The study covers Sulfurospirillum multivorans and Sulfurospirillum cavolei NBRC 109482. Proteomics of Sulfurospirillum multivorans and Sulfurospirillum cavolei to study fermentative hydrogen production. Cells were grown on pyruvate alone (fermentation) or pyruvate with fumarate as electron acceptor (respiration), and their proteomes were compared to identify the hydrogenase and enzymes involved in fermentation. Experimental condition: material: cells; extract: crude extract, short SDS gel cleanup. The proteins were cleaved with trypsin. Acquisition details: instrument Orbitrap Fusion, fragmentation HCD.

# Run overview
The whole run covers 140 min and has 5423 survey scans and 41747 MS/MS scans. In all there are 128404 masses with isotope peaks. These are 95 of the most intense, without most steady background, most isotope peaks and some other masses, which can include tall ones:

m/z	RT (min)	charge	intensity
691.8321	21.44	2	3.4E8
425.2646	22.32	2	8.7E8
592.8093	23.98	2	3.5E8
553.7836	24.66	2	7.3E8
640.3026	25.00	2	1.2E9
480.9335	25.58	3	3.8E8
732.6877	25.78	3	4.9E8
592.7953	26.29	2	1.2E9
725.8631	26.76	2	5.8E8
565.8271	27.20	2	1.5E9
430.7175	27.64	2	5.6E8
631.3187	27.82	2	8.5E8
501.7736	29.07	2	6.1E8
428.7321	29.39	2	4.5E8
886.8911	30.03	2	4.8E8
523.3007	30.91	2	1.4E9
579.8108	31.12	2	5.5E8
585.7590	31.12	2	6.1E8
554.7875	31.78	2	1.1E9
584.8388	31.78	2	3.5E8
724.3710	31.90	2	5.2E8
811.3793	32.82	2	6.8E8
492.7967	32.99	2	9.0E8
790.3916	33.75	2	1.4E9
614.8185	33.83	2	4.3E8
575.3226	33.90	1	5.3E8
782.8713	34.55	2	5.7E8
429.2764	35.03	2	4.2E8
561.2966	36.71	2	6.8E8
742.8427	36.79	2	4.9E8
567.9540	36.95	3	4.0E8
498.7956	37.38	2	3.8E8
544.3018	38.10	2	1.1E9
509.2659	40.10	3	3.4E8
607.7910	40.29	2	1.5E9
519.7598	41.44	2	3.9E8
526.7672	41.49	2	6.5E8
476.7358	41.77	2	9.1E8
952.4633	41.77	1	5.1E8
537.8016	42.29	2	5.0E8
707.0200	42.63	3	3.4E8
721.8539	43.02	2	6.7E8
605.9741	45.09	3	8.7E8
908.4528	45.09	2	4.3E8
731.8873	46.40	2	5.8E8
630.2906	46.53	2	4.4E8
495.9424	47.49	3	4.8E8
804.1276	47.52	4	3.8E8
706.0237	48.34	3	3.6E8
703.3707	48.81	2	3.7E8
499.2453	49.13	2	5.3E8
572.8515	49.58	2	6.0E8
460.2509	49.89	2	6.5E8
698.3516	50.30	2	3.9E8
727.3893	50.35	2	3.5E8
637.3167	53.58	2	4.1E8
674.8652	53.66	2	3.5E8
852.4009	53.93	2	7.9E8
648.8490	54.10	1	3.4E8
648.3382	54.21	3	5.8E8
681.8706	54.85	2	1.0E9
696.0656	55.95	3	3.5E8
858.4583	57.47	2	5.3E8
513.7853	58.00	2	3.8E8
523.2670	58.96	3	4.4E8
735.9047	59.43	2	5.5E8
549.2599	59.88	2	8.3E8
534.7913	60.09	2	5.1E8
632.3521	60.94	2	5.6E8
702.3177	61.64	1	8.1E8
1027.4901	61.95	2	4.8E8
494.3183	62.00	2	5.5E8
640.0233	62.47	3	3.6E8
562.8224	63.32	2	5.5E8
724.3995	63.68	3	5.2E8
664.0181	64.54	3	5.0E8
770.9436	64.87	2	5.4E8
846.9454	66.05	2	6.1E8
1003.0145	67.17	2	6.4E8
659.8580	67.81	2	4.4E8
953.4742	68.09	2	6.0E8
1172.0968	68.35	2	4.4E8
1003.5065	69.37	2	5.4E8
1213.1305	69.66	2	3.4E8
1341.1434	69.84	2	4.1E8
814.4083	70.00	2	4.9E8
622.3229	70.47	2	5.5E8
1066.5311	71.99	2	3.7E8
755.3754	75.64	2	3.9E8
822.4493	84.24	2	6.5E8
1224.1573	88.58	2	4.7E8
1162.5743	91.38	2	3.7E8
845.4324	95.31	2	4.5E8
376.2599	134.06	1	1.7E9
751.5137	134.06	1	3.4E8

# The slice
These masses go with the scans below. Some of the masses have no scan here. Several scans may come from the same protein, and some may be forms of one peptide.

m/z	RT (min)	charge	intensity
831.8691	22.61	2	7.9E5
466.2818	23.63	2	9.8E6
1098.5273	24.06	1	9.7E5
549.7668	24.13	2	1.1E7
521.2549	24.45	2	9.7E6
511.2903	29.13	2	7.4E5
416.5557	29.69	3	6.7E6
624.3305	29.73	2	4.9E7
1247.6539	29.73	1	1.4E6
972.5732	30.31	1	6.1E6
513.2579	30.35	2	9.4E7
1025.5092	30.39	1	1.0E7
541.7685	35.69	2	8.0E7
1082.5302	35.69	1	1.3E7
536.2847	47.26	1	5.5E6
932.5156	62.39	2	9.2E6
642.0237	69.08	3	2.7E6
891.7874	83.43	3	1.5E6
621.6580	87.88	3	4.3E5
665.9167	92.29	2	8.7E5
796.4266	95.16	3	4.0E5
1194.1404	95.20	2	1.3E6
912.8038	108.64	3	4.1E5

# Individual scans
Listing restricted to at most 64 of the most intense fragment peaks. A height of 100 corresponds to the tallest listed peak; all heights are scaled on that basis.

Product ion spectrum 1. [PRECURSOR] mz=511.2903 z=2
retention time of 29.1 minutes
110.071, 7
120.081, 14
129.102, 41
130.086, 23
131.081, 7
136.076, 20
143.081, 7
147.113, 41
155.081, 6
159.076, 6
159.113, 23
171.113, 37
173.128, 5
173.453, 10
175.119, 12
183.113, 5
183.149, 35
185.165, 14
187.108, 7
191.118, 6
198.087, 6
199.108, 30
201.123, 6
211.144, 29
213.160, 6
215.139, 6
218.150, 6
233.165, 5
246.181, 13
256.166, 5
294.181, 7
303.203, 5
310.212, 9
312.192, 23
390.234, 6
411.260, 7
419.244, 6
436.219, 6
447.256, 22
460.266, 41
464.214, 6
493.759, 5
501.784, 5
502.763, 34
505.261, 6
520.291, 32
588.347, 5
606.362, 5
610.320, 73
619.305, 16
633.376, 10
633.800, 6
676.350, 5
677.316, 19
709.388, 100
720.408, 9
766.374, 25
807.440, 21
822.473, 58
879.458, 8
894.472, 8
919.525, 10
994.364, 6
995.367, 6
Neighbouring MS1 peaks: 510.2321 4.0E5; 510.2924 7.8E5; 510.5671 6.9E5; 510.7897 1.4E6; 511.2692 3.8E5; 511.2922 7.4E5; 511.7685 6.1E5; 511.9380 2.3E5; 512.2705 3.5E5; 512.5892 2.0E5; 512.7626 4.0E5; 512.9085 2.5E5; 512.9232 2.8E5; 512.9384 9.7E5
Putative peptide: TPIVYGSGVK isolated at M+1
Reliability: confident, 99%
Lower-ranked matches: -
Protein: UDP-glucose 4-epimerase (SMUL_2467, A0AA86APW7)
Assignments: 147.113 -> y1+, 246.181 -> y2+, 303.203 -> y3+, 390.234 -> y4+, 447.256 -> y5+, 610.320 -> y6+, 709.388 -> y7+, 822.473 -> y8+, 919.525 -> y9+, 460.266 -> y9++, 199.108 -> b2+, 312.192 -> b3+, 411.260 -> b4+, 129.102 -> y1-H2O+, 130.086 -> y1-NH3+, 294.181 -> b3-H2O+, 171.113 -> a2+, 501.784 -> prec-H2O++, 183.149 -> int. PI-CO, 185.165 -> int. IV-CO, 211.144 -> int. PI, 213.160 -> int. IV, 310.212 -> int. PIV, 136.076 -> Imm-Y

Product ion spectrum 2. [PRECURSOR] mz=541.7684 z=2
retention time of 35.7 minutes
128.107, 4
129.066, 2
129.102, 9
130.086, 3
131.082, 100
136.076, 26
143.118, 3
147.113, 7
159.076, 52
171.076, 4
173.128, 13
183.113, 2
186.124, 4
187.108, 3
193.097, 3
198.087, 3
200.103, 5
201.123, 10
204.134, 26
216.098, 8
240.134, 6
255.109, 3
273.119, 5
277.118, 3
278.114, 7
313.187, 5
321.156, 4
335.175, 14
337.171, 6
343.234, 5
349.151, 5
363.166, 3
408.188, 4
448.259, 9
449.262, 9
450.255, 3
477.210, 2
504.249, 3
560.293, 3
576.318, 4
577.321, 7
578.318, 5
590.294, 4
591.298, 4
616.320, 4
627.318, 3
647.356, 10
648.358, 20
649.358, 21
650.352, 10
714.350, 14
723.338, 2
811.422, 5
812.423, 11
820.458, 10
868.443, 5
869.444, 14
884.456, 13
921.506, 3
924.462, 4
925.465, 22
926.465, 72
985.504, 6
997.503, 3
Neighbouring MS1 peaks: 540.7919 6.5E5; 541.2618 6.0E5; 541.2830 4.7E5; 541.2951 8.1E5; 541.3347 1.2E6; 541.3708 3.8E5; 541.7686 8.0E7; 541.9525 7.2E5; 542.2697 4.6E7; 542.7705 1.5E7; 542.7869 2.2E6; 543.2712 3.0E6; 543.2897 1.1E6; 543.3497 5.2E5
Putative peptide: SAGGYAQLMGK
Reliability: confident, 99%
Lower-ranked matches: -
Protein: Large ribosomal subunit protein uL2 (rplB, A0AA86AND8)
Assignments: 147.113 -> y1+, 204.134 -> y2+, 335.175 -> y3+, 448.259 -> y4+, 576.318 -> y5+, 647.356 -> y6+, 924.462 -> y9+, 159.076 -> b2+, 216.098 -> b3+, 273.119 -> b4+, 129.102 -> y1-H2O+, 130.086 -> y1-NH3+, 186.124 -> y2-H2O+, 187.108 -> y2-NH3+, 198.087 -> b3-H2O+, 255.109 -> b4-H2O+, 131.082 -> a2+, 129.066 -> int. AG, 200.103 -> int. AQ, 278.114 -> int. GGY, 313.187 -> int. AQL, 349.151 -> int. AGGY, 363.166 -> int. YAQ, 136.076 -> Imm-Y

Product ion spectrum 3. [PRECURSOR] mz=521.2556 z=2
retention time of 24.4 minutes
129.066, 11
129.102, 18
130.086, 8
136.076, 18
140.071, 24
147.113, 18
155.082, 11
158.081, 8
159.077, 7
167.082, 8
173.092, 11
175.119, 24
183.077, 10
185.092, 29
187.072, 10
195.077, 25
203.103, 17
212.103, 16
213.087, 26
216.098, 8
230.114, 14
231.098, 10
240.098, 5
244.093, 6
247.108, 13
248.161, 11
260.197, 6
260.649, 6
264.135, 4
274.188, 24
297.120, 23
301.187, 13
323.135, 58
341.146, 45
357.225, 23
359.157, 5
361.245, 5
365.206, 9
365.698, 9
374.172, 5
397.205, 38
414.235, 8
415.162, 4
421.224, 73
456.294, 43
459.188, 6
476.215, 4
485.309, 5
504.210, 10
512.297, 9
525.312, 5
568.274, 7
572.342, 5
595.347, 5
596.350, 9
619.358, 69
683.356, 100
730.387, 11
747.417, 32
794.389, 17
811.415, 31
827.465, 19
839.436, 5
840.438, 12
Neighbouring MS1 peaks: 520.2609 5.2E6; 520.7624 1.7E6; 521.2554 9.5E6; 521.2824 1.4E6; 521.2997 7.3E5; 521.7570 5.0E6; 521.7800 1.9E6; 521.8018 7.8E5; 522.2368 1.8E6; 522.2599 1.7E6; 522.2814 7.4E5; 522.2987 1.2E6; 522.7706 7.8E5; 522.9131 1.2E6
Putative peptide: ETQYVM[Oxidation]VR
Reliability: confident, 99%
Lower-ranked matches: -
Protein: Large ribosomal subunit protein uL2 (rplB, A0AA86AND8)
Assignments: 175.119 -> y1+, 274.188 -> y2+, 421.224 -> y3+, 260.649 -> y4++, 683.356 -> y5+, 811.415 -> y6+, 231.098 -> b2+, 359.157 -> b3+, 357.225 -> y3-CH4SO+, 456.294 -> y4-CH4SO+, 619.358 -> y5-CH4SO+, 747.417 -> y6-CH4SO+, 794.389 -> y6-NH3+, 213.087 -> b2-H2O+, 341.146 -> b3-H2O+, 504.210 -> b4-H2O+, 203.103 -> a2+, 136.076 -> Imm-Y

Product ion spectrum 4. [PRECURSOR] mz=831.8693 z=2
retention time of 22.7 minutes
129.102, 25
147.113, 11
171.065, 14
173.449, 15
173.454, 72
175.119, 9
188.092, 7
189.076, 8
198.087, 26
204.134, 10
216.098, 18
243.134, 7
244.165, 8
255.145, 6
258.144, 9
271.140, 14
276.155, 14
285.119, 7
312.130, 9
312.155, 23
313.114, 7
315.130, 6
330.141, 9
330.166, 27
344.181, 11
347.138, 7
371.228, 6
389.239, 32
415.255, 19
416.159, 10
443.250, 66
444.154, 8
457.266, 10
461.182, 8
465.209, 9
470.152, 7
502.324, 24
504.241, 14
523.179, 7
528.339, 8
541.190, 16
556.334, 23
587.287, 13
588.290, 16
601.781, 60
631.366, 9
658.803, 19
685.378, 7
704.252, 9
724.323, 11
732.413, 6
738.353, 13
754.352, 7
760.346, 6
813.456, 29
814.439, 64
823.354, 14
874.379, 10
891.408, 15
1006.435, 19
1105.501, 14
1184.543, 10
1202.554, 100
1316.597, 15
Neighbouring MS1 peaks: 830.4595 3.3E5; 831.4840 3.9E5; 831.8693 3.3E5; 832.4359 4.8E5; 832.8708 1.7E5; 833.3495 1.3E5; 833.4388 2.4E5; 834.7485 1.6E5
Putative peptide: GSAMNPVDH[Oxidation]PHGGGEGK
Reliability: leaning, 80%
Lower-ranked matches: GSAMNPVDHPH[Oxidation]GGGEGK (doubtful, 15%)
Same sequence; the site is what is uncertain.
Protein: Large ribosomal subunit protein uL2 (rplB, A0AA86AND8)
Assignments for the first candidate: 147.113 -> y1+, 204.134 -> y2+, 504.241 -> y6+, 738.353 -> y8+, 891.408 -> y9+, 1006.435 -> y10+, 1105.501 -> y11+, 1202.554 -> y12+, 601.781 -> y12++, 1316.597 -> y13+, 658.803 -> y13++, 724.323 -> y14++, 216.098 -> b3+, 347.138 -> b4+, 461.182 -> b5+, 129.102 -> y1-H2O+, 874.379 -> y9-NH3+, 1184.543 -> y12-H2O+, 198.087 -> b3-H2O+, 444.154 -> b5-NH3+, 823.354 -> prec-NH3++, 312.155 -> int. PVD, 465.209 -> int. PVDH[Oxidation]

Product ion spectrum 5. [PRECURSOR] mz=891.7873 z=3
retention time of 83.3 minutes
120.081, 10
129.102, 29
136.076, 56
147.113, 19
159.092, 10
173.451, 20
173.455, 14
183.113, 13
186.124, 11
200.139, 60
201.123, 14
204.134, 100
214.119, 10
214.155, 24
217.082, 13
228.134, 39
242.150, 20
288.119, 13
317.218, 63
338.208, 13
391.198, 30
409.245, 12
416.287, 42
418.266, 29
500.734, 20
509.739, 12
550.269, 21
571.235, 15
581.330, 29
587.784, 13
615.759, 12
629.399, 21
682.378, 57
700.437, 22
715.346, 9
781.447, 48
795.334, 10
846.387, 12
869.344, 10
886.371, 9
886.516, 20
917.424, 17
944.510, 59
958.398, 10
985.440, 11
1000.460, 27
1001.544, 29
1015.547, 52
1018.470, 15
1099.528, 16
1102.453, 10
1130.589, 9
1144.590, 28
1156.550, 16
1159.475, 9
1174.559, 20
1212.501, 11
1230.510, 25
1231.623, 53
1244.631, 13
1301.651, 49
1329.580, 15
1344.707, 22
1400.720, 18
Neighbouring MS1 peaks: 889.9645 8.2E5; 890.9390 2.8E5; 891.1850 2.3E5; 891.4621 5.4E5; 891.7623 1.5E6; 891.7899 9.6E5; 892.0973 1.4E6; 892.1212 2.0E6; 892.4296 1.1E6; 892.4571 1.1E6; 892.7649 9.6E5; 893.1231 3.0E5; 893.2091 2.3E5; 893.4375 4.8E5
Putative peptide: QILAEC[Carbamidomethyl]MATVGVVGNEDWANVVIGK
Reliability: confident, 99%
Lower-ranked matches: -
Protein: Large ribosomal subunit protein uL2 (rplB, A0AA86AND8)
Assignments: 147.113 -> y1+, 204.134 -> y2+, 317.218 -> y3+, 416.287 -> y4+, 629.399 -> y6+, 700.437 -> y7+, 886.516 -> y8+, 1001.544 -> y9+, 1130.589 -> y10+, 1244.631 -> y11+, 1301.651 -> y12+, 1400.720 -> y13+, 242.150 -> b2+, 715.346 -> b6+, 846.387 -> b7+, 917.424 -> b8+, 1018.470 -> b9+, 1174.559 -> b11+, 129.102 -> y1-H2O+, 186.124 -> y2-H2O+, 338.208 -> b3-NH3+, 409.245 -> b4-NH3+, 1000.460 -> b9-H2O+, 1099.528 -> b10-H2O+, 1156.550 -> b11-H2O+, 214.155 -> a2+, 159.092 -> Imm-W

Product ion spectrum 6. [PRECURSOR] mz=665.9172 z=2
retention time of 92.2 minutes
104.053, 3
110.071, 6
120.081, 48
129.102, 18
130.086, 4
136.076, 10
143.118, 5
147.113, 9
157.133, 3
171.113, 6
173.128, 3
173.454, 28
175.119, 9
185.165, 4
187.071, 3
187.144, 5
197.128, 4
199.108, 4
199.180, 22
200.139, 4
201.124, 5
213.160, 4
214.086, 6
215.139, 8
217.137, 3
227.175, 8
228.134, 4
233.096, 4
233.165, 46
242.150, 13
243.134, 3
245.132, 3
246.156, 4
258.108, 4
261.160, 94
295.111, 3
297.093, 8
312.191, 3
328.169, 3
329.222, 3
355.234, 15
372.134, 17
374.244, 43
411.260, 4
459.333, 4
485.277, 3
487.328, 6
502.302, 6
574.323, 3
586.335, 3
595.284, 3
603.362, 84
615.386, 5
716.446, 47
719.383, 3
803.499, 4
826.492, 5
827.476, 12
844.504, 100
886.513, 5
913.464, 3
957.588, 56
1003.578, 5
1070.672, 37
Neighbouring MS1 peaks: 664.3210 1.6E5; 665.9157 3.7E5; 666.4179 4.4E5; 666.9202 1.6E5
Putative peptide: LFLIQLPLFAR
Reliability: confident, 99%
Lower-ranked matches: -
Protein: UDP-glucose 4-epimerase (SMUL_2467, A0AA86APW7)
Assignments: 175.119 -> y1+, 246.156 -> y2+, 603.362 -> y5+, 716.446 -> y6+, 844.504 -> y7+, 957.588 -> y8+, 1070.672 -> y9+, 261.160 -> b2+, 374.244 -> b3+, 487.328 -> b4+, 615.386 -> b5+, 586.335 -> y5-NH3+, 827.476 -> y7-NH3+, 233.165 -> a2+, 459.333 -> a4+, 199.180 -> int. LI-CO, 227.175 -> int. LI, 242.150 -> int. IQ, 355.234 -> int. LIQ, 502.302 -> int. FLIQ, 120.081 -> Imm-F

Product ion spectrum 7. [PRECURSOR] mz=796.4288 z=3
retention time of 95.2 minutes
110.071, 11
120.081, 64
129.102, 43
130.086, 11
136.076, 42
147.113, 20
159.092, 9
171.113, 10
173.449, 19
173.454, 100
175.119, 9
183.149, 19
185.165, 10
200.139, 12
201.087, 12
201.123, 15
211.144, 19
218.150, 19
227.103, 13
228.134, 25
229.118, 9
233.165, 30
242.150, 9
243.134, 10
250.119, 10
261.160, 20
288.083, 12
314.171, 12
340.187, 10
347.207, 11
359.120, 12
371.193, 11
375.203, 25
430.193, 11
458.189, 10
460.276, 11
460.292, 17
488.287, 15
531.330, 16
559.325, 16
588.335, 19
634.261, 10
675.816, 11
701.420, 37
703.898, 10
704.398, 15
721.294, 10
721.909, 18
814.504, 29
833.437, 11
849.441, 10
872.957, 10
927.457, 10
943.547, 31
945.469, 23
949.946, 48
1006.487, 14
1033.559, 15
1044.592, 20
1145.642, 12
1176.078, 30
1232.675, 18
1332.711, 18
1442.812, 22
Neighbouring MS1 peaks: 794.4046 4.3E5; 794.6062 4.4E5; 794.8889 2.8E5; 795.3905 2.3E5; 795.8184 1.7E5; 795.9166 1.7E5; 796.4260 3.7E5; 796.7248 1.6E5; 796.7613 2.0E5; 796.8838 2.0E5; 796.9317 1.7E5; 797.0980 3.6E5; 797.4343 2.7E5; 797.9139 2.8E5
Putative peptide: GGIFLAGDDVPLSTTELIQELAK
Reliability: confident, 99%
Lower-ranked matches: -
Protein: UDP-glucose 4-epimerase (SMUL_2467, A0AA86APW7)
Assignments: 147.113 -> y1+, 218.150 -> y2+, 460.276 -> y4+, 588.335 -> y5+, 701.420 -> y6+, 814.504 -> y7+, 943.547 -> y8+, 1044.592 -> y9+, 1145.642 -> y10+, 1232.675 -> y11+, 1442.812 -> y13+, 721.909 -> y13++, 228.134 -> b3+, 375.203 -> b4+, 488.287 -> b5+, 559.325 -> b6+, 945.469 -> b10+, 129.102 -> y1-H2O+, 130.086 -> y1-NH3+, 201.123 -> y2-NH3+, 927.457 -> b10-H2O+, 200.139 -> a3+, 347.207 -> a4+, 460.292 -> a5+, 531.330 -> a6+, 242.150 -> int. LAG, 288.083 -> int. GDD, 314.171 -> int. ELA, 359.120 -> int. AGDD, 371.193 -> int. IQE, 120.081 -> Imm-F

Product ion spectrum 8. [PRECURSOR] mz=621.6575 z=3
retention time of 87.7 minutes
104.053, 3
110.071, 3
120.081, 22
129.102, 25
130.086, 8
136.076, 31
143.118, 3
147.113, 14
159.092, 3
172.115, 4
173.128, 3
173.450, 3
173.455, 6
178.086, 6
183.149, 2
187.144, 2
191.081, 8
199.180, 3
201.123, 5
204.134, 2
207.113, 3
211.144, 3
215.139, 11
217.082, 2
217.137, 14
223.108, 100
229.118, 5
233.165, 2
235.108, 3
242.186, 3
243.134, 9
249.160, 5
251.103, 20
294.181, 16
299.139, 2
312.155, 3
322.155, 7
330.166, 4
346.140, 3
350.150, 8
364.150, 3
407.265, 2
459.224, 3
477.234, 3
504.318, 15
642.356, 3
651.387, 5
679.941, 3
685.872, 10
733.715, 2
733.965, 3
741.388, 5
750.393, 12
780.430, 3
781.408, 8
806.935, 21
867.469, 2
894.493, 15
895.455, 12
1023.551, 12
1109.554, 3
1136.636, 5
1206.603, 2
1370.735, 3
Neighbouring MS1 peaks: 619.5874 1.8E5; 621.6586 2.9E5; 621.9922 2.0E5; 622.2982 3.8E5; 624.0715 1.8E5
Putative peptide: SYIESFLKDEFPLFK
Reliability: confident, 99%
Lower-ranked matches: -
Protein: Uncharacterized protein (SMUL_0540, A0AA86DYN0)
Assignments: 147.113 -> y1+, 294.181 -> y2+, 407.265 -> y3+, 204.134 -> y3++, 504.318 -> y4+, 651.387 -> y5+, 780.430 -> y6+, 895.455 -> y7+, 1023.551 -> y8+, 1136.636 -> y9+, 642.356 -> y10++, 1370.735 -> y11+, 685.872 -> y11++, 750.393 -> y12++, 806.935 -> y13++, 251.103 -> b2+, 129.102 -> y1-H2O+, 130.086 -> y1-NH3+, 741.388 -> y12-H2O++, 223.108 -> a2+, 183.149 -> int. PL-CO, 207.113 -> int. SF-CO, 211.144 -> int. PL, 215.139 -> int. IE-CO, 217.082 -> int. ES, 235.108 -> int. SF, 242.186 -> int. LK, 243.134 -> int. IE, 312.155 -> int. IES-H2O, 330.166 -> int. IES, 346.140 -> int. ESF-H2O, 364.150 -> int. ESF, 477.234 -> int. IESF, 120.081 -> Imm-F, 136.076 -> Imm-Y

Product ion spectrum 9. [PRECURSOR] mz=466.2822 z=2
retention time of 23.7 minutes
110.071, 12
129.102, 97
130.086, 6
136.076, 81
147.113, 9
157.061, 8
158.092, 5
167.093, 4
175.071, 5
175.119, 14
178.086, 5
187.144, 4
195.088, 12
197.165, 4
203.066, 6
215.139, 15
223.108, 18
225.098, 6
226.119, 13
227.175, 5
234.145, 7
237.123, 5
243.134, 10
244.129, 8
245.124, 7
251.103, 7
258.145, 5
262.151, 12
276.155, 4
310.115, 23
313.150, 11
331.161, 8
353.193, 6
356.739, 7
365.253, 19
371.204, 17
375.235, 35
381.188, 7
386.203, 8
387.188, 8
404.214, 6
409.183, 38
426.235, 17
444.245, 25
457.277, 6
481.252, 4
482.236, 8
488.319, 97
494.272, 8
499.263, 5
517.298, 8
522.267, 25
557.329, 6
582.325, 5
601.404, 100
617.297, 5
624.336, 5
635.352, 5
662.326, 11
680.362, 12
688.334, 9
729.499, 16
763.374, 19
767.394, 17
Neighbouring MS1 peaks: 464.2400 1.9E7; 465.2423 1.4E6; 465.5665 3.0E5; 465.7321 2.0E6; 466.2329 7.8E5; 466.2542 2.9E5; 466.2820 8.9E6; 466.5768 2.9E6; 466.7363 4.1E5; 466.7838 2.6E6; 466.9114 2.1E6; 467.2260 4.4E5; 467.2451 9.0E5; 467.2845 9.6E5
Putative peptide: SDKLIISR
Reliability: confident, 99%
Lower-ranked matches: -
Protein: Large ribosomal subunit protein uL2 (rplB, A0AA86AND8)
Assignments: 175.119 -> y1+, 262.151 -> y2+, 375.235 -> y3+, 488.319 -> y4+, 601.404 -> y5+, 729.499 -> y6+, 365.253 -> y6++, 203.066 -> b2+, 331.161 -> b3+, 444.245 -> b4+, 557.329 -> b5+, 158.092 -> y1-NH3+, 245.124 -> y2-NH3+, 356.739 -> y6-NH3++, 313.150 -> b3-H2O+, 426.235 -> b4-H2O+, 175.071 -> a2+, 457.277 -> prec-H2O++

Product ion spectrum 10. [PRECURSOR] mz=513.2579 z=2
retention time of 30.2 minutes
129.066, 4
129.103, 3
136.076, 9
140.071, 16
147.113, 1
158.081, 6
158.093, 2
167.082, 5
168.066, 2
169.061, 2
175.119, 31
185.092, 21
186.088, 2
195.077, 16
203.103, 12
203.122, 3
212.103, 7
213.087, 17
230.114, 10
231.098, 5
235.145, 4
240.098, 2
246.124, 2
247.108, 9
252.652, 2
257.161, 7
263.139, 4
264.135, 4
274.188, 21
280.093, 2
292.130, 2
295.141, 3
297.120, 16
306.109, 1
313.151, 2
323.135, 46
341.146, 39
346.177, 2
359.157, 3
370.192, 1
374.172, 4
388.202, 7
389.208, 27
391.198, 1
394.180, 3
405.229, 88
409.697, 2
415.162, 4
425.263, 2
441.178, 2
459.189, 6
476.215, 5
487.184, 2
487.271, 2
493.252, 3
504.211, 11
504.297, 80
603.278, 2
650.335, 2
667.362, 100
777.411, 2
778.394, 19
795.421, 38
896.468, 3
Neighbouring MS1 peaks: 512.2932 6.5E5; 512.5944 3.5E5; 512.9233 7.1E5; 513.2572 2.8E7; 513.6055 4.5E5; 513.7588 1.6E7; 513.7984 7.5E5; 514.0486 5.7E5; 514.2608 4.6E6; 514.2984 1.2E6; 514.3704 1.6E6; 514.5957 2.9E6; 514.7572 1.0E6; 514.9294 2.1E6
Relative to scan 3, this peptide measures about 16.00 Da lighter. The peaks in common include that scan's b2+, b3+, y1+ and y2+. Shifted by that mass, divided by the ion's charge: scan 3's y3+ to 405.229, y4++ to 252.652, y5+ to 667.362, y6+ to 795.421.
Putative peptide: ETQYVMVR
Reliability: confident, 99%
Lower-ranked matches: -
Protein: Large ribosomal subunit protein uL2 (rplB, A0AA86AND8)
Assignments: 175.119 -> y1+, 274.188 -> y2+, 405.229 -> y3+, 504.297 -> y4+, 252.652 -> y4++, 667.362 -> y5+, 795.421 -> y6+, 896.468 -> y7+, 231.098 -> b2+, 359.157 -> b3+, 158.093 -> y1-NH3+, 257.161 -> y2-NH3+, 388.202 -> y3-NH3+, 487.271 -> y4-NH3+, 650.335 -> y5-NH3+, 778.394 -> y6-NH3+, 213.087 -> b2-H2O+, 341.146 -> b3-H2O+, 504.211 -> b4-H2O+, 603.278 -> b5-H2O+, 203.103 -> a2+, 212.103 -> int. TQ-H2O, 230.114 -> int. TQ, 235.145 -> int. YV-CO, 263.139 -> int. YV, 264.135 -> int. QY-CO, 292.130 -> int. QY, 391.198 -> int. QYV, 394.180 -> int. YVM, 493.252 -> int. YVMV, 136.076 -> Imm-Y

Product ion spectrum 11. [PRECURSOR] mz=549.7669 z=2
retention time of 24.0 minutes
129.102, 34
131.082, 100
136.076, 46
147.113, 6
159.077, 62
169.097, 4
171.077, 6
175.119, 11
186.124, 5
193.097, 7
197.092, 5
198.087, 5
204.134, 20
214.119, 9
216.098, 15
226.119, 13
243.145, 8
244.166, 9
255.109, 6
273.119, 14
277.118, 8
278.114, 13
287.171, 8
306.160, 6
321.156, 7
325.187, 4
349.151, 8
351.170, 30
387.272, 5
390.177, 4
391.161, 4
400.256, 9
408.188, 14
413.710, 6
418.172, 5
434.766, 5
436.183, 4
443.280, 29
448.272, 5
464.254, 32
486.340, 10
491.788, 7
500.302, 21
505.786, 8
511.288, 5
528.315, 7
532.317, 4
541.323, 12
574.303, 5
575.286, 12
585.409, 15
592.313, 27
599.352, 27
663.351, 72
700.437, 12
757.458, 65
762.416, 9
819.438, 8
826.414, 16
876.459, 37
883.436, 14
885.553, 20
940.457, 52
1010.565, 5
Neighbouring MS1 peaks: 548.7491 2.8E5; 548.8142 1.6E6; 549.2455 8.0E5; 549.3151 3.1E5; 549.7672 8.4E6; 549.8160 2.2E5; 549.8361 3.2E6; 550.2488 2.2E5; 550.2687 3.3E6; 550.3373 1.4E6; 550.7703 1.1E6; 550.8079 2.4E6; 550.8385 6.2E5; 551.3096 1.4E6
Compared with scan 2, the neutral mass is about 16.00 Da heavier. Shared peaks include scan 2's b2+, b3+, b4+, y1+ and y2+. Moved by the same mass: that scan's y3+ to 351.170, y4+ to 464.254, y5+ to 592.313, y6+ to 663.351, y9+ to 940.457.
Putative peptide: SAGGYAQLM[Oxidation]GK
Reliability: confident, 99%
Lower-ranked matches: -
Protein: Large ribosomal subunit protein uL2 (rplB, A0AA86AND8)
Assignments: 147.113 -> y1+, 204.134 -> y2+, 351.170 -> y3+, 464.254 -> y4+, 592.313 -> y5+, 663.351 -> y6+, 826.414 -> y7+, 413.710 -> y7++, 883.436 -> y8+, 940.457 -> y9+, 159.077 -> b2+, 216.098 -> b3+, 273.119 -> b4+, 436.183 -> b5+, 129.102 -> y1-H2O+, 186.124 -> y2-H2O+, 287.171 -> y3-CH4SO+, 400.256 -> y4-CH4SO+, 528.315 -> y5-CH4SO+, 575.286 -> y5-NH3+, 599.352 -> y6-CH4SO+, 762.416 -> y7-CH4SO+, 819.438 -> y8-CH4SO+, 876.459 -> y9-CH4SO+, 198.087 -> b3-H2O+, 255.109 -> b4-H2O+, 418.172 -> b5-H2O+, 131.082 -> a2+, 408.188 -> a5+, 278.114 -> int. GGY, 349.151 -> int. AGGY, 136.076 -> Imm-Y

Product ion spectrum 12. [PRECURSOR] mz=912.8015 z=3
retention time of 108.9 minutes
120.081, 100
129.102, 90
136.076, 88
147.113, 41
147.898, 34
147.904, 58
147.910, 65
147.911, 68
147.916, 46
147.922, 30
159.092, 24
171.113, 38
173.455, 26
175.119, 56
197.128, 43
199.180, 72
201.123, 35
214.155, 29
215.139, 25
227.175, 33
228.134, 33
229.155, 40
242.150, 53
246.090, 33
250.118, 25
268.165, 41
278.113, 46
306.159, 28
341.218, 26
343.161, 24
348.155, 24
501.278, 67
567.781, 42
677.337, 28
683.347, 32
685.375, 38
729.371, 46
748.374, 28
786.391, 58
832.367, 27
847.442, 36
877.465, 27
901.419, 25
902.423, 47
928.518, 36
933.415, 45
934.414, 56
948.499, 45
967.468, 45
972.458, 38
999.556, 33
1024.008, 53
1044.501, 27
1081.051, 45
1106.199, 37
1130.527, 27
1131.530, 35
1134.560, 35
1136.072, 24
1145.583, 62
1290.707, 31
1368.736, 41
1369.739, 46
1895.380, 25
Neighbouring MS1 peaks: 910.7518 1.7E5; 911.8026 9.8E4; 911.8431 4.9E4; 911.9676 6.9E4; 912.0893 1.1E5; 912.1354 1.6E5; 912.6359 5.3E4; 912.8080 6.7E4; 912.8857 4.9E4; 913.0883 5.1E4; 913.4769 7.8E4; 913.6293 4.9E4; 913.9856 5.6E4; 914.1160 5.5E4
Putative peptide: not identified

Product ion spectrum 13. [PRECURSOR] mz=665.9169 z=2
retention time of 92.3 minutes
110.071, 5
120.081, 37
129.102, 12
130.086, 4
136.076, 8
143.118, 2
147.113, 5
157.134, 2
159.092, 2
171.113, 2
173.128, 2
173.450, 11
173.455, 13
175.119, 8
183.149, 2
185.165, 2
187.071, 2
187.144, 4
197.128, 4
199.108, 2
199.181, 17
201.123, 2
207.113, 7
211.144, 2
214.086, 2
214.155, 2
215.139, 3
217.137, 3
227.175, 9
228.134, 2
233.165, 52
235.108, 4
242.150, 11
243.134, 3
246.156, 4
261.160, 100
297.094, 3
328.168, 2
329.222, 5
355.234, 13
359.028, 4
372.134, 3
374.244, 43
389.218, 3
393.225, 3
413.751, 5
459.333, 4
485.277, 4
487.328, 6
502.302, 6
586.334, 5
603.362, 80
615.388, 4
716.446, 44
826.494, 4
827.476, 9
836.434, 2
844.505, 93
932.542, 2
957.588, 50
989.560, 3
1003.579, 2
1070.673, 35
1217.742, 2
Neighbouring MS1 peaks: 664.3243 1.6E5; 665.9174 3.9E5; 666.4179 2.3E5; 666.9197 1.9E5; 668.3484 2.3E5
Same precursor as scan 6 and at about the same time. Shared peaks include scan 6's b5+, y1+, y2+, y5+, y6+, y7+, y8+ and y9+.
Putative peptide: LFLIQLPLFAR
Reliability: confident, 99%
Lower-ranked matches: -
Protein: UDP-glucose 4-epimerase (SMUL_2467, A0AA86APW7)
Assignments: 175.119 -> y1+, 246.156 -> y2+, 393.225 -> y3+, 603.362 -> y5+, 716.446 -> y6+, 844.505 -> y7+, 957.588 -> y8+, 1070.673 -> y9+, 1217.742 -> y10+, 261.160 -> b2+, 374.244 -> b3+, 487.328 -> b4+, 615.388 -> b5+, 586.334 -> y5-NH3+, 827.476 -> y7-NH3+, 233.165 -> a2+, 459.333 -> a4+, 183.149 -> int. LP-CO, 199.181 -> int. LI-CO, 211.144 -> int. LP, 214.155 -> int. IQ-CO, 227.175 -> int. LI, 242.150 -> int. IQ, 355.234 -> int. LIQ, 502.302 -> int. FLIQ, 120.081 -> Imm-F

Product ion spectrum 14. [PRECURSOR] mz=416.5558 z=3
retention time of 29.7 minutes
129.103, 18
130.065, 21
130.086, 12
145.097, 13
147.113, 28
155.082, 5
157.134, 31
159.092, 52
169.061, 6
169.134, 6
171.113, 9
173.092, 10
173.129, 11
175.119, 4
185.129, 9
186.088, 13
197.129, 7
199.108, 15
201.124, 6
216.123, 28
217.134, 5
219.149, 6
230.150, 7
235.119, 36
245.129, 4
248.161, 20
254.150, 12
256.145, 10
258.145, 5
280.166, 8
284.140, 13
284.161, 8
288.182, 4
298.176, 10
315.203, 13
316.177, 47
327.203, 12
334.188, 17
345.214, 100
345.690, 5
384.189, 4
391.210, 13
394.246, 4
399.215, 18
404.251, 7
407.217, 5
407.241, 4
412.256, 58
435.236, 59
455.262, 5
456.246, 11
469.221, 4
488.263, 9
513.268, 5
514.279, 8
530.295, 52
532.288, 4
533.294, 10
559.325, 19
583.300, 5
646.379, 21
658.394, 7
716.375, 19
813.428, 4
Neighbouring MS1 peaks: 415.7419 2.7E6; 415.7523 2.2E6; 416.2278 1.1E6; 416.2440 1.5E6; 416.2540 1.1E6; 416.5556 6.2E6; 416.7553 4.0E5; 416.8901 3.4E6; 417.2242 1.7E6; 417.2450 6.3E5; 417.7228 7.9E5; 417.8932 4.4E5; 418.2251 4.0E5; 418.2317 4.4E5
Putative peptide: HPVTPWGQPTK
Reliability: confident, 99%
Lower-ranked matches: -
Protein: Large ribosomal subunit protein uL2 (rplB, A0AA86AND8)
Assignments: 147.113 -> y1+, 248.161 -> y2+, 345.214 -> y3+, 530.295 -> y5+, 716.375 -> y6+, 813.428 -> y7+, 407.217 -> y7++, 235.119 -> b2+, 334.188 -> b3+, 435.236 -> b4+, 532.288 -> b5+, 129.103 -> y1-H2O+, 130.086 -> y1-NH3+, 230.150 -> y2-H2O+, 327.203 -> y3-H2O+, 455.262 -> y4-H2O+, 456.246 -> y4-NH3+, 513.268 -> y5-NH3+, 316.177 -> b3-H2O+, 514.279 -> b5-H2O+, 407.241 -> a4+, 169.134 -> int. PV-CO, 171.113 -> int. TP-CO, 173.129 -> int. VT-CO, 186.088 -> int. GQ, 197.129 -> int. PV, 199.108 -> int. TP, 201.124 -> int. VT, 256.145 -> int. PW-CO, 280.166 -> int. PVT-H2O, 284.140 -> int. PW, 298.176 -> int. PVT, 384.189 -> int. GQPT, 469.221 -> int. PWGQ, 159.092 -> Imm-W

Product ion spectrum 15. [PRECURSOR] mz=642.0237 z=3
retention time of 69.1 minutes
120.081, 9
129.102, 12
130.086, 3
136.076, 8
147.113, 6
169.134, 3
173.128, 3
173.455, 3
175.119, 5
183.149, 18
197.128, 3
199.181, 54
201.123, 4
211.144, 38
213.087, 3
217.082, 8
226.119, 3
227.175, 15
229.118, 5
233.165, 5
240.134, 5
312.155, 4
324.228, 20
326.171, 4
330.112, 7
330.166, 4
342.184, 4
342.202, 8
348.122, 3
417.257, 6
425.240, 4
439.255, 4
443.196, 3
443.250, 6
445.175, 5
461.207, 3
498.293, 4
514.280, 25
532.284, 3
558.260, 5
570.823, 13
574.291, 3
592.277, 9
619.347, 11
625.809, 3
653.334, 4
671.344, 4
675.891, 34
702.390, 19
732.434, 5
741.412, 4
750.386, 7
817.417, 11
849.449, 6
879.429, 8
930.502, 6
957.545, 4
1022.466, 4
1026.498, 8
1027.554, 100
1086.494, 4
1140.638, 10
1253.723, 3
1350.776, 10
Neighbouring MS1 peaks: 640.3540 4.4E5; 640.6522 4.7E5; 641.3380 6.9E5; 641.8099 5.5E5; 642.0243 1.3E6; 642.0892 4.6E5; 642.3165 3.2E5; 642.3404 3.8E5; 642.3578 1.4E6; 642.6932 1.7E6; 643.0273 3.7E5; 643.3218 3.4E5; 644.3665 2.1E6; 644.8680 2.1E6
Putative peptide: LIDTMPLLPLDGIDNKR
Reliability: confident, 99%
Lower-ranked matches: -
Protein: UDP-glucose 4-epimerase (SMUL_2467, A0AA86APW7)
Assignments: 175.119 -> y1+, 417.257 -> y3+, 532.284 -> y4+, 702.390 -> y6+, 817.417 -> y7+, 930.502 -> y8+, 1027.554 -> y9+, 514.280 -> y9++, 1140.638 -> y10+, 570.823 -> y10++, 1253.723 -> y11+, 1350.776 -> y12+, 675.891 -> y12++, 741.412 -> y13++, 849.449 -> y15++, 227.175 -> b2+, 342.202 -> b3+, 443.250 -> b4+, 574.291 -> b5+, 671.344 -> b6+, 425.240 -> b4-H2O+, 653.334 -> b6-H2O+, 199.181 -> a2+, 183.149 -> int. PL-CO, 201.123 -> int. ID-CO, 211.144 -> int. PL, 217.082 -> int. DT, 229.118 -> int. ID, 312.155 -> int. IDT-H2O, 324.228 -> int. PLL, 326.171 -> int. PLD, 330.112 -> int. DTM-H2O, 330.166 -> int. IDT, 342.184 -> int. MPL, 348.122 -> int. DTM, 439.255 -> int. LPLD, 445.175 -> int. DTMP, 461.207 -> int. IDTM

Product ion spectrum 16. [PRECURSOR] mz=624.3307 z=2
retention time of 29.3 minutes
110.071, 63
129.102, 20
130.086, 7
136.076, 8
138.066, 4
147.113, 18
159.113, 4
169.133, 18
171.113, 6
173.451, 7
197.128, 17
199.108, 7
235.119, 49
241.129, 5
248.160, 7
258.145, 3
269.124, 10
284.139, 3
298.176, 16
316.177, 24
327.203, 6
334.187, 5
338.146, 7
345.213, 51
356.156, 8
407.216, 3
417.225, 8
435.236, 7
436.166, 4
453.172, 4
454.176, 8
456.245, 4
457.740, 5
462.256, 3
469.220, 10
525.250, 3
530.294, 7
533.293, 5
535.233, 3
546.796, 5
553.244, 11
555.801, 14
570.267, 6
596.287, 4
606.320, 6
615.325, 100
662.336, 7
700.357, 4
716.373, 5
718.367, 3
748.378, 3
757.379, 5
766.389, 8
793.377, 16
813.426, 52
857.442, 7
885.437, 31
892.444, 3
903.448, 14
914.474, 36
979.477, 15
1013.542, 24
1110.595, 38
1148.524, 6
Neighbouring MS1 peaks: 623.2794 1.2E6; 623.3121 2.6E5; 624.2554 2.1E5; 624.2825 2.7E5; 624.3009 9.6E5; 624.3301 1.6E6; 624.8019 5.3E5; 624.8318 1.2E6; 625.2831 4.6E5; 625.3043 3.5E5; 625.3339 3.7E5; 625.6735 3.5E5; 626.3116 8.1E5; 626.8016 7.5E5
The same neutral mass as scan 14, at another charge and at about the same time. The peaks in common include that scan's b4+, y1+, y2+, y3+, y5+, y6+, y7+ and y7++.
Putative peptide: HPVTPWGQPTK
Reliability: confident, 99%
Lower-ranked matches: -
Protein: Large ribosomal subunit protein uL2 (rplB, A0AA86AND8)
Assignments: 147.113 -> y1+, 248.160 -> y2+, 345.213 -> y3+, 530.294 -> y5+, 716.373 -> y6+, 813.426 -> y7+, 407.216 -> y7++, 914.474 -> y8+, 457.740 -> y8++, 1013.542 -> y9+, 1110.595 -> y10+, 555.801 -> y10++, 235.119 -> b2+, 334.187 -> b3+, 435.236 -> b4+, 718.367 -> b6+, 903.448 -> b8+, 129.102 -> y1-H2O+, 130.086 -> y1-NH3+, 327.203 -> y3-H2O+, 456.245 -> y4-NH3+, 546.796 -> y10-H2O++, 316.177 -> b3-H2O+, 417.225 -> b4-H2O+, 700.357 -> b6-H2O+, 757.379 -> b7-H2O+, 885.437 -> b8-H2O+, 615.325 -> prec-H2O++, 169.133 -> int. PV-CO, 171.113 -> int. TP-CO, 197.128 -> int. PV, 199.108 -> int. TP, 284.139 -> int. PW, 298.176 -> int. PVT, 469.220 -> int. PWGQ, 110.071 -> Imm-H

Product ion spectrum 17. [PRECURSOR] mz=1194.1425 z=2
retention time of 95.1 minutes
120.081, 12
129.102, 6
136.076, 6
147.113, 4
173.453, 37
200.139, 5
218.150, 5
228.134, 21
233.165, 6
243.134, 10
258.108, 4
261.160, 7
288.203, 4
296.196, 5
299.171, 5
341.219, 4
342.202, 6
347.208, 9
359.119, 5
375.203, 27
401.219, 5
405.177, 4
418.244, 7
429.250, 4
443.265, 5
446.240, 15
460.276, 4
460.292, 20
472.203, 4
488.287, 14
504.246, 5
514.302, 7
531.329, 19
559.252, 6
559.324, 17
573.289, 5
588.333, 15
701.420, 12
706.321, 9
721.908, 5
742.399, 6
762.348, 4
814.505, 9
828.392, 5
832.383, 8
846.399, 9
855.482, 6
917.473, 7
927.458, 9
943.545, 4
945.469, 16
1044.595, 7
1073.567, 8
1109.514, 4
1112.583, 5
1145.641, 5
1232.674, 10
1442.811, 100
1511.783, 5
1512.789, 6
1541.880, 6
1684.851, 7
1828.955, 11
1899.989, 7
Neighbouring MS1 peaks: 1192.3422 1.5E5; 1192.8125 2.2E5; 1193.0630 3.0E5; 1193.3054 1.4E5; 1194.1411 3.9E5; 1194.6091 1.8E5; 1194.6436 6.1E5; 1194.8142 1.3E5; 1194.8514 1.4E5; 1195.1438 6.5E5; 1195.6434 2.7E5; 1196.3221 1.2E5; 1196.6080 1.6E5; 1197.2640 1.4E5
Same neutral mass as scan 7, at another charge and at about the same time. Shared peaks include scan 7's y6+, y7+, y8+, y9+, y10+, y11+, y13+ and y13++.
Putative peptide: GGIFLAGDDVPLSTTELIQELAK
Reliability: confident, 99%
Lower-ranked matches: -
Protein: UDP-glucose 4-epimerase (SMUL_2467, A0AA86APW7)
Assignments: 147.113 -> y1+, 218.150 -> y2+, 460.276 -> y4+, 588.333 -> y5+, 701.420 -> y6+, 814.505 -> y7+, 943.545 -> y8+, 1044.595 -> y9+, 1145.641 -> y10+, 1232.674 -> y11+, 1442.811 -> y13+, 721.908 -> y13++, 1541.880 -> y14+, 1828.955 -> y17+, 1899.989 -> y18+, 228.134 -> b3+, 375.203 -> b4+, 488.287 -> b5+, 559.324 -> b6+, 846.399 -> b9+, 945.469 -> b10+, 129.102 -> y1-H2O+, 828.392 -> b9-H2O+, 927.458 -> b10-H2O+, 200.139 -> a3+, 347.208 -> a4+, 460.292 -> a5+, 531.329 -> a6+, 917.473 -> a10+, 233.165 -> int. IF-CO, 243.134 -> int. EL, 258.108 -> int. QE, 261.160 -> int. IF, 359.119 -> int. AGDD, 120.081 -> Imm-F

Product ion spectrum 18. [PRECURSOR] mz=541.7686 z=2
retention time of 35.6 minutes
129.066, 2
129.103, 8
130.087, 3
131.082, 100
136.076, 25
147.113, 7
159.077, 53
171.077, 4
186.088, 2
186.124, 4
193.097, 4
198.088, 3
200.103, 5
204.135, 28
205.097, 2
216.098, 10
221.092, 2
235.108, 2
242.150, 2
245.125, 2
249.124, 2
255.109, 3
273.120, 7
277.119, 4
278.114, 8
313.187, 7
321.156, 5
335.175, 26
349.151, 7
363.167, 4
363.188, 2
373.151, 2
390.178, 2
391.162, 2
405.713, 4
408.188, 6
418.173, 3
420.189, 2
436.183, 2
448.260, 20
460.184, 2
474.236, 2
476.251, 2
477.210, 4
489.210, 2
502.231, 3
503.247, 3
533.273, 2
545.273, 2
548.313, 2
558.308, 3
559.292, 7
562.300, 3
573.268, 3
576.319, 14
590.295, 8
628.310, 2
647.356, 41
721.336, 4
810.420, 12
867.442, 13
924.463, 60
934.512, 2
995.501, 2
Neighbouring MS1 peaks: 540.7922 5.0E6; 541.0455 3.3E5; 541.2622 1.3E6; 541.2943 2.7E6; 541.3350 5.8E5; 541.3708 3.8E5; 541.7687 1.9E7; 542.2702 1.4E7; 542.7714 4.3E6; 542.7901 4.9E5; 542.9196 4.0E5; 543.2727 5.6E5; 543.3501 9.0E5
The same precursor as scan 2 and at about the same time. Shared peaks include that scan's b4+, y1+, y2+, y3+, y4+, y5+, y6+ and y9+.
Putative peptide: SAGGYAQLMGK
Reliability: confident, 99%
Lower-ranked matches: -
Protein: Large ribosomal subunit protein uL2 (rplB, A0AA86AND8)
Assignments: 147.113 -> y1+, 204.135 -> y2+, 335.175 -> y3+, 448.260 -> y4+, 576.319 -> y5+, 647.356 -> y6+, 810.420 -> y7+, 405.713 -> y7++, 867.442 -> y8+, 924.463 -> y9+, 995.501 -> y10+, 159.077 -> b2+, 216.098 -> b3+, 273.120 -> b4+, 436.183 -> b5+, 129.103 -> y1-H2O+, 130.087 -> y1-NH3+, 186.124 -> y2-H2O+, 559.292 -> y5-NH3+, 198.088 -> b3-H2O+, 255.109 -> b4-H2O+, 418.173 -> b5-H2O+, 489.210 -> b6-H2O+, 131.082 -> a2+, 245.125 -> a4+, 408.188 -> a5+, 129.066 -> int. AG, 186.088 -> int. AGG, 193.097 -> int. GY-CO, 200.103 -> int. AQ, 221.092 -> int. GY, 235.108 -> int. YA, 242.150 -> int. QL, 278.114 -> int. GGY, 313.187 -> int. AQL, 349.151 -> int. AGGY, 363.167 -> int. YAQ, 420.189 -> int. GYAQ, 476.251 -> int. YAQL, 136.076 -> Imm-Y

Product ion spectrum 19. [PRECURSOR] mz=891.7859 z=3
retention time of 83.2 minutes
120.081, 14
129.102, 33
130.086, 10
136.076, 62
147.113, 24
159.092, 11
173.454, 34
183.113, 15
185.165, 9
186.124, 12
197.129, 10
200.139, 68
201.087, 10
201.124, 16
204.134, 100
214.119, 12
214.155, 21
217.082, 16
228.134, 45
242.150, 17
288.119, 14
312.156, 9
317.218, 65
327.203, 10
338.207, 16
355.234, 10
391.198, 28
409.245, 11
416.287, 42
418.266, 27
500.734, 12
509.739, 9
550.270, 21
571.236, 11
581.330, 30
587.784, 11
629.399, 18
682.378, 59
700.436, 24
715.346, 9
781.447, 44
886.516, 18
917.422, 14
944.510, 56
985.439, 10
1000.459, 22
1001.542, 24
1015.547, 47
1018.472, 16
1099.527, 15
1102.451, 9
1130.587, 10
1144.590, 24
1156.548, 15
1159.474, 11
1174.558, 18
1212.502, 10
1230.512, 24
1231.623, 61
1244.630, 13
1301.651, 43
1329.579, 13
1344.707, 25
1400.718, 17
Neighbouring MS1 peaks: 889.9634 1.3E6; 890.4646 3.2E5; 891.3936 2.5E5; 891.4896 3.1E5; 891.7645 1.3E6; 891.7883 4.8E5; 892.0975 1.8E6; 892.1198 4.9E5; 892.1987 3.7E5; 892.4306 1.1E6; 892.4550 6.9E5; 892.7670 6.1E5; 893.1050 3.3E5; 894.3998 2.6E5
Same precursor as scan 5 and at about the same time. The peaks in common include that scan's y6+, y7+, y8+, y9+, y10+, y11+, y12+ and y13+.
Putative peptide: QILAEC[Carbamidomethyl]MATVGVVGNEDWANVVIGK
Reliability: confident, 99%
Lower-ranked matches: -
Protein: Large ribosomal subunit protein uL2 (rplB, A0AA86AND8)
Assignments: 147.113 -> y1+, 204.134 -> y2+, 317.218 -> y3+, 416.287 -> y4+, 629.399 -> y6+, 700.436 -> y7+, 886.516 -> y8+, 1001.542 -> y9+, 1130.587 -> y10+, 1244.630 -> y11+, 1301.651 -> y12+, 1400.718 -> y13+, 242.150 -> b2+, 355.234 -> b3+, 715.346 -> b6+, 917.422 -> b8+, 1018.472 -> b9+, 1174.558 -> b11+, 129.102 -> y1-H2O+, 130.086 -> y1-NH3+, 186.124 -> y2-H2O+, 338.207 -> b3-NH3+, 409.245 -> b4-NH3+, 1000.459 -> b9-H2O+, 1099.527 -> b10-H2O+, 1156.548 -> b11-H2O+, 214.155 -> a2+, 159.092 -> Imm-W

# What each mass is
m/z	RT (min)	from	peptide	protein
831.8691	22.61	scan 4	GSAMNPVDH[Oxidation]PHGGGEGK (site uncertain)	rplB
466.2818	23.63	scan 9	SDKLIISR	rplB
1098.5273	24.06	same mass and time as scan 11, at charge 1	SAGGYAQLM[Oxidation]GK	rplB
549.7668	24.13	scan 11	SAGGYAQLM[Oxidation]GK	rplB
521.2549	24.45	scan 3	ETQYVM[Oxidation]VR	rplB
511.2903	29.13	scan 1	TPIVYGSGVK isolated at M+1	UDP-glucose 4-epimerase (A0AA86APW7)
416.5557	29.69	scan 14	HPVTPWGQPTK	rplB
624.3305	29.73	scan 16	HPVTPWGQPTK	rplB
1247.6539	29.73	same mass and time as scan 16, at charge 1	HPVTPWGQPTK	rplB
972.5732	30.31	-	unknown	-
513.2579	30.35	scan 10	ETQYVMVR	rplB
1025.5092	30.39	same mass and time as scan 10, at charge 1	ETQYVMVR	rplB
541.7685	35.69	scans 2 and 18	SAGGYAQLMGK	rplB
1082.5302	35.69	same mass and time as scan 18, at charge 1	SAGGYAQLMGK	rplB
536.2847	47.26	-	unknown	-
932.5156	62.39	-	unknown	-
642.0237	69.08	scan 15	LIDTMPLLPLDGIDNKR	UDP-glucose 4-epimerase (A0AA86APW7)
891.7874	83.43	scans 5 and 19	QILAEC[Carbamidomethyl]MATVGVVGNEDWANVVIGK	rplB
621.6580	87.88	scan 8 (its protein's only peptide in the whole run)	SYIESFLKDEFPLFK	Uncharacterized protein (A0AA86DYN0) (rests on one peptide)
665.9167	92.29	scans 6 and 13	LFLIQLPLFAR	UDP-glucose 4-epimerase (A0AA86APW7)
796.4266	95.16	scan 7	GGIFLAGDDVPLSTTELIQELAK	UDP-glucose 4-epimerase (A0AA86APW7)
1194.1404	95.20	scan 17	GGIFLAGDDVPLSTTELIQELAK	UDP-glucose 4-epimerase (A0AA86APW7)
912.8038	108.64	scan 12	unknown	-

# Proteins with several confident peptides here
- Scans 1, 6, 7, 13, 15 and 17: 4 peptides of UDP-glucose 4-epimerase (SMUL_2467, A0AA86APW7). These scans cover residues 143-152, 161-177, 198-220 and 226-236 of its 285 residues.
- Scans 2, 3, 4, 5, 9, 10, 11, 14, 16, 18 and 19: 6 peptides of Large ribosomal subunit protein uL2 (rplB, A0AA86AND8). These scans cover residues 158-176, 184-208, 223-239, 245-255 and 265-272 of its 276 residues.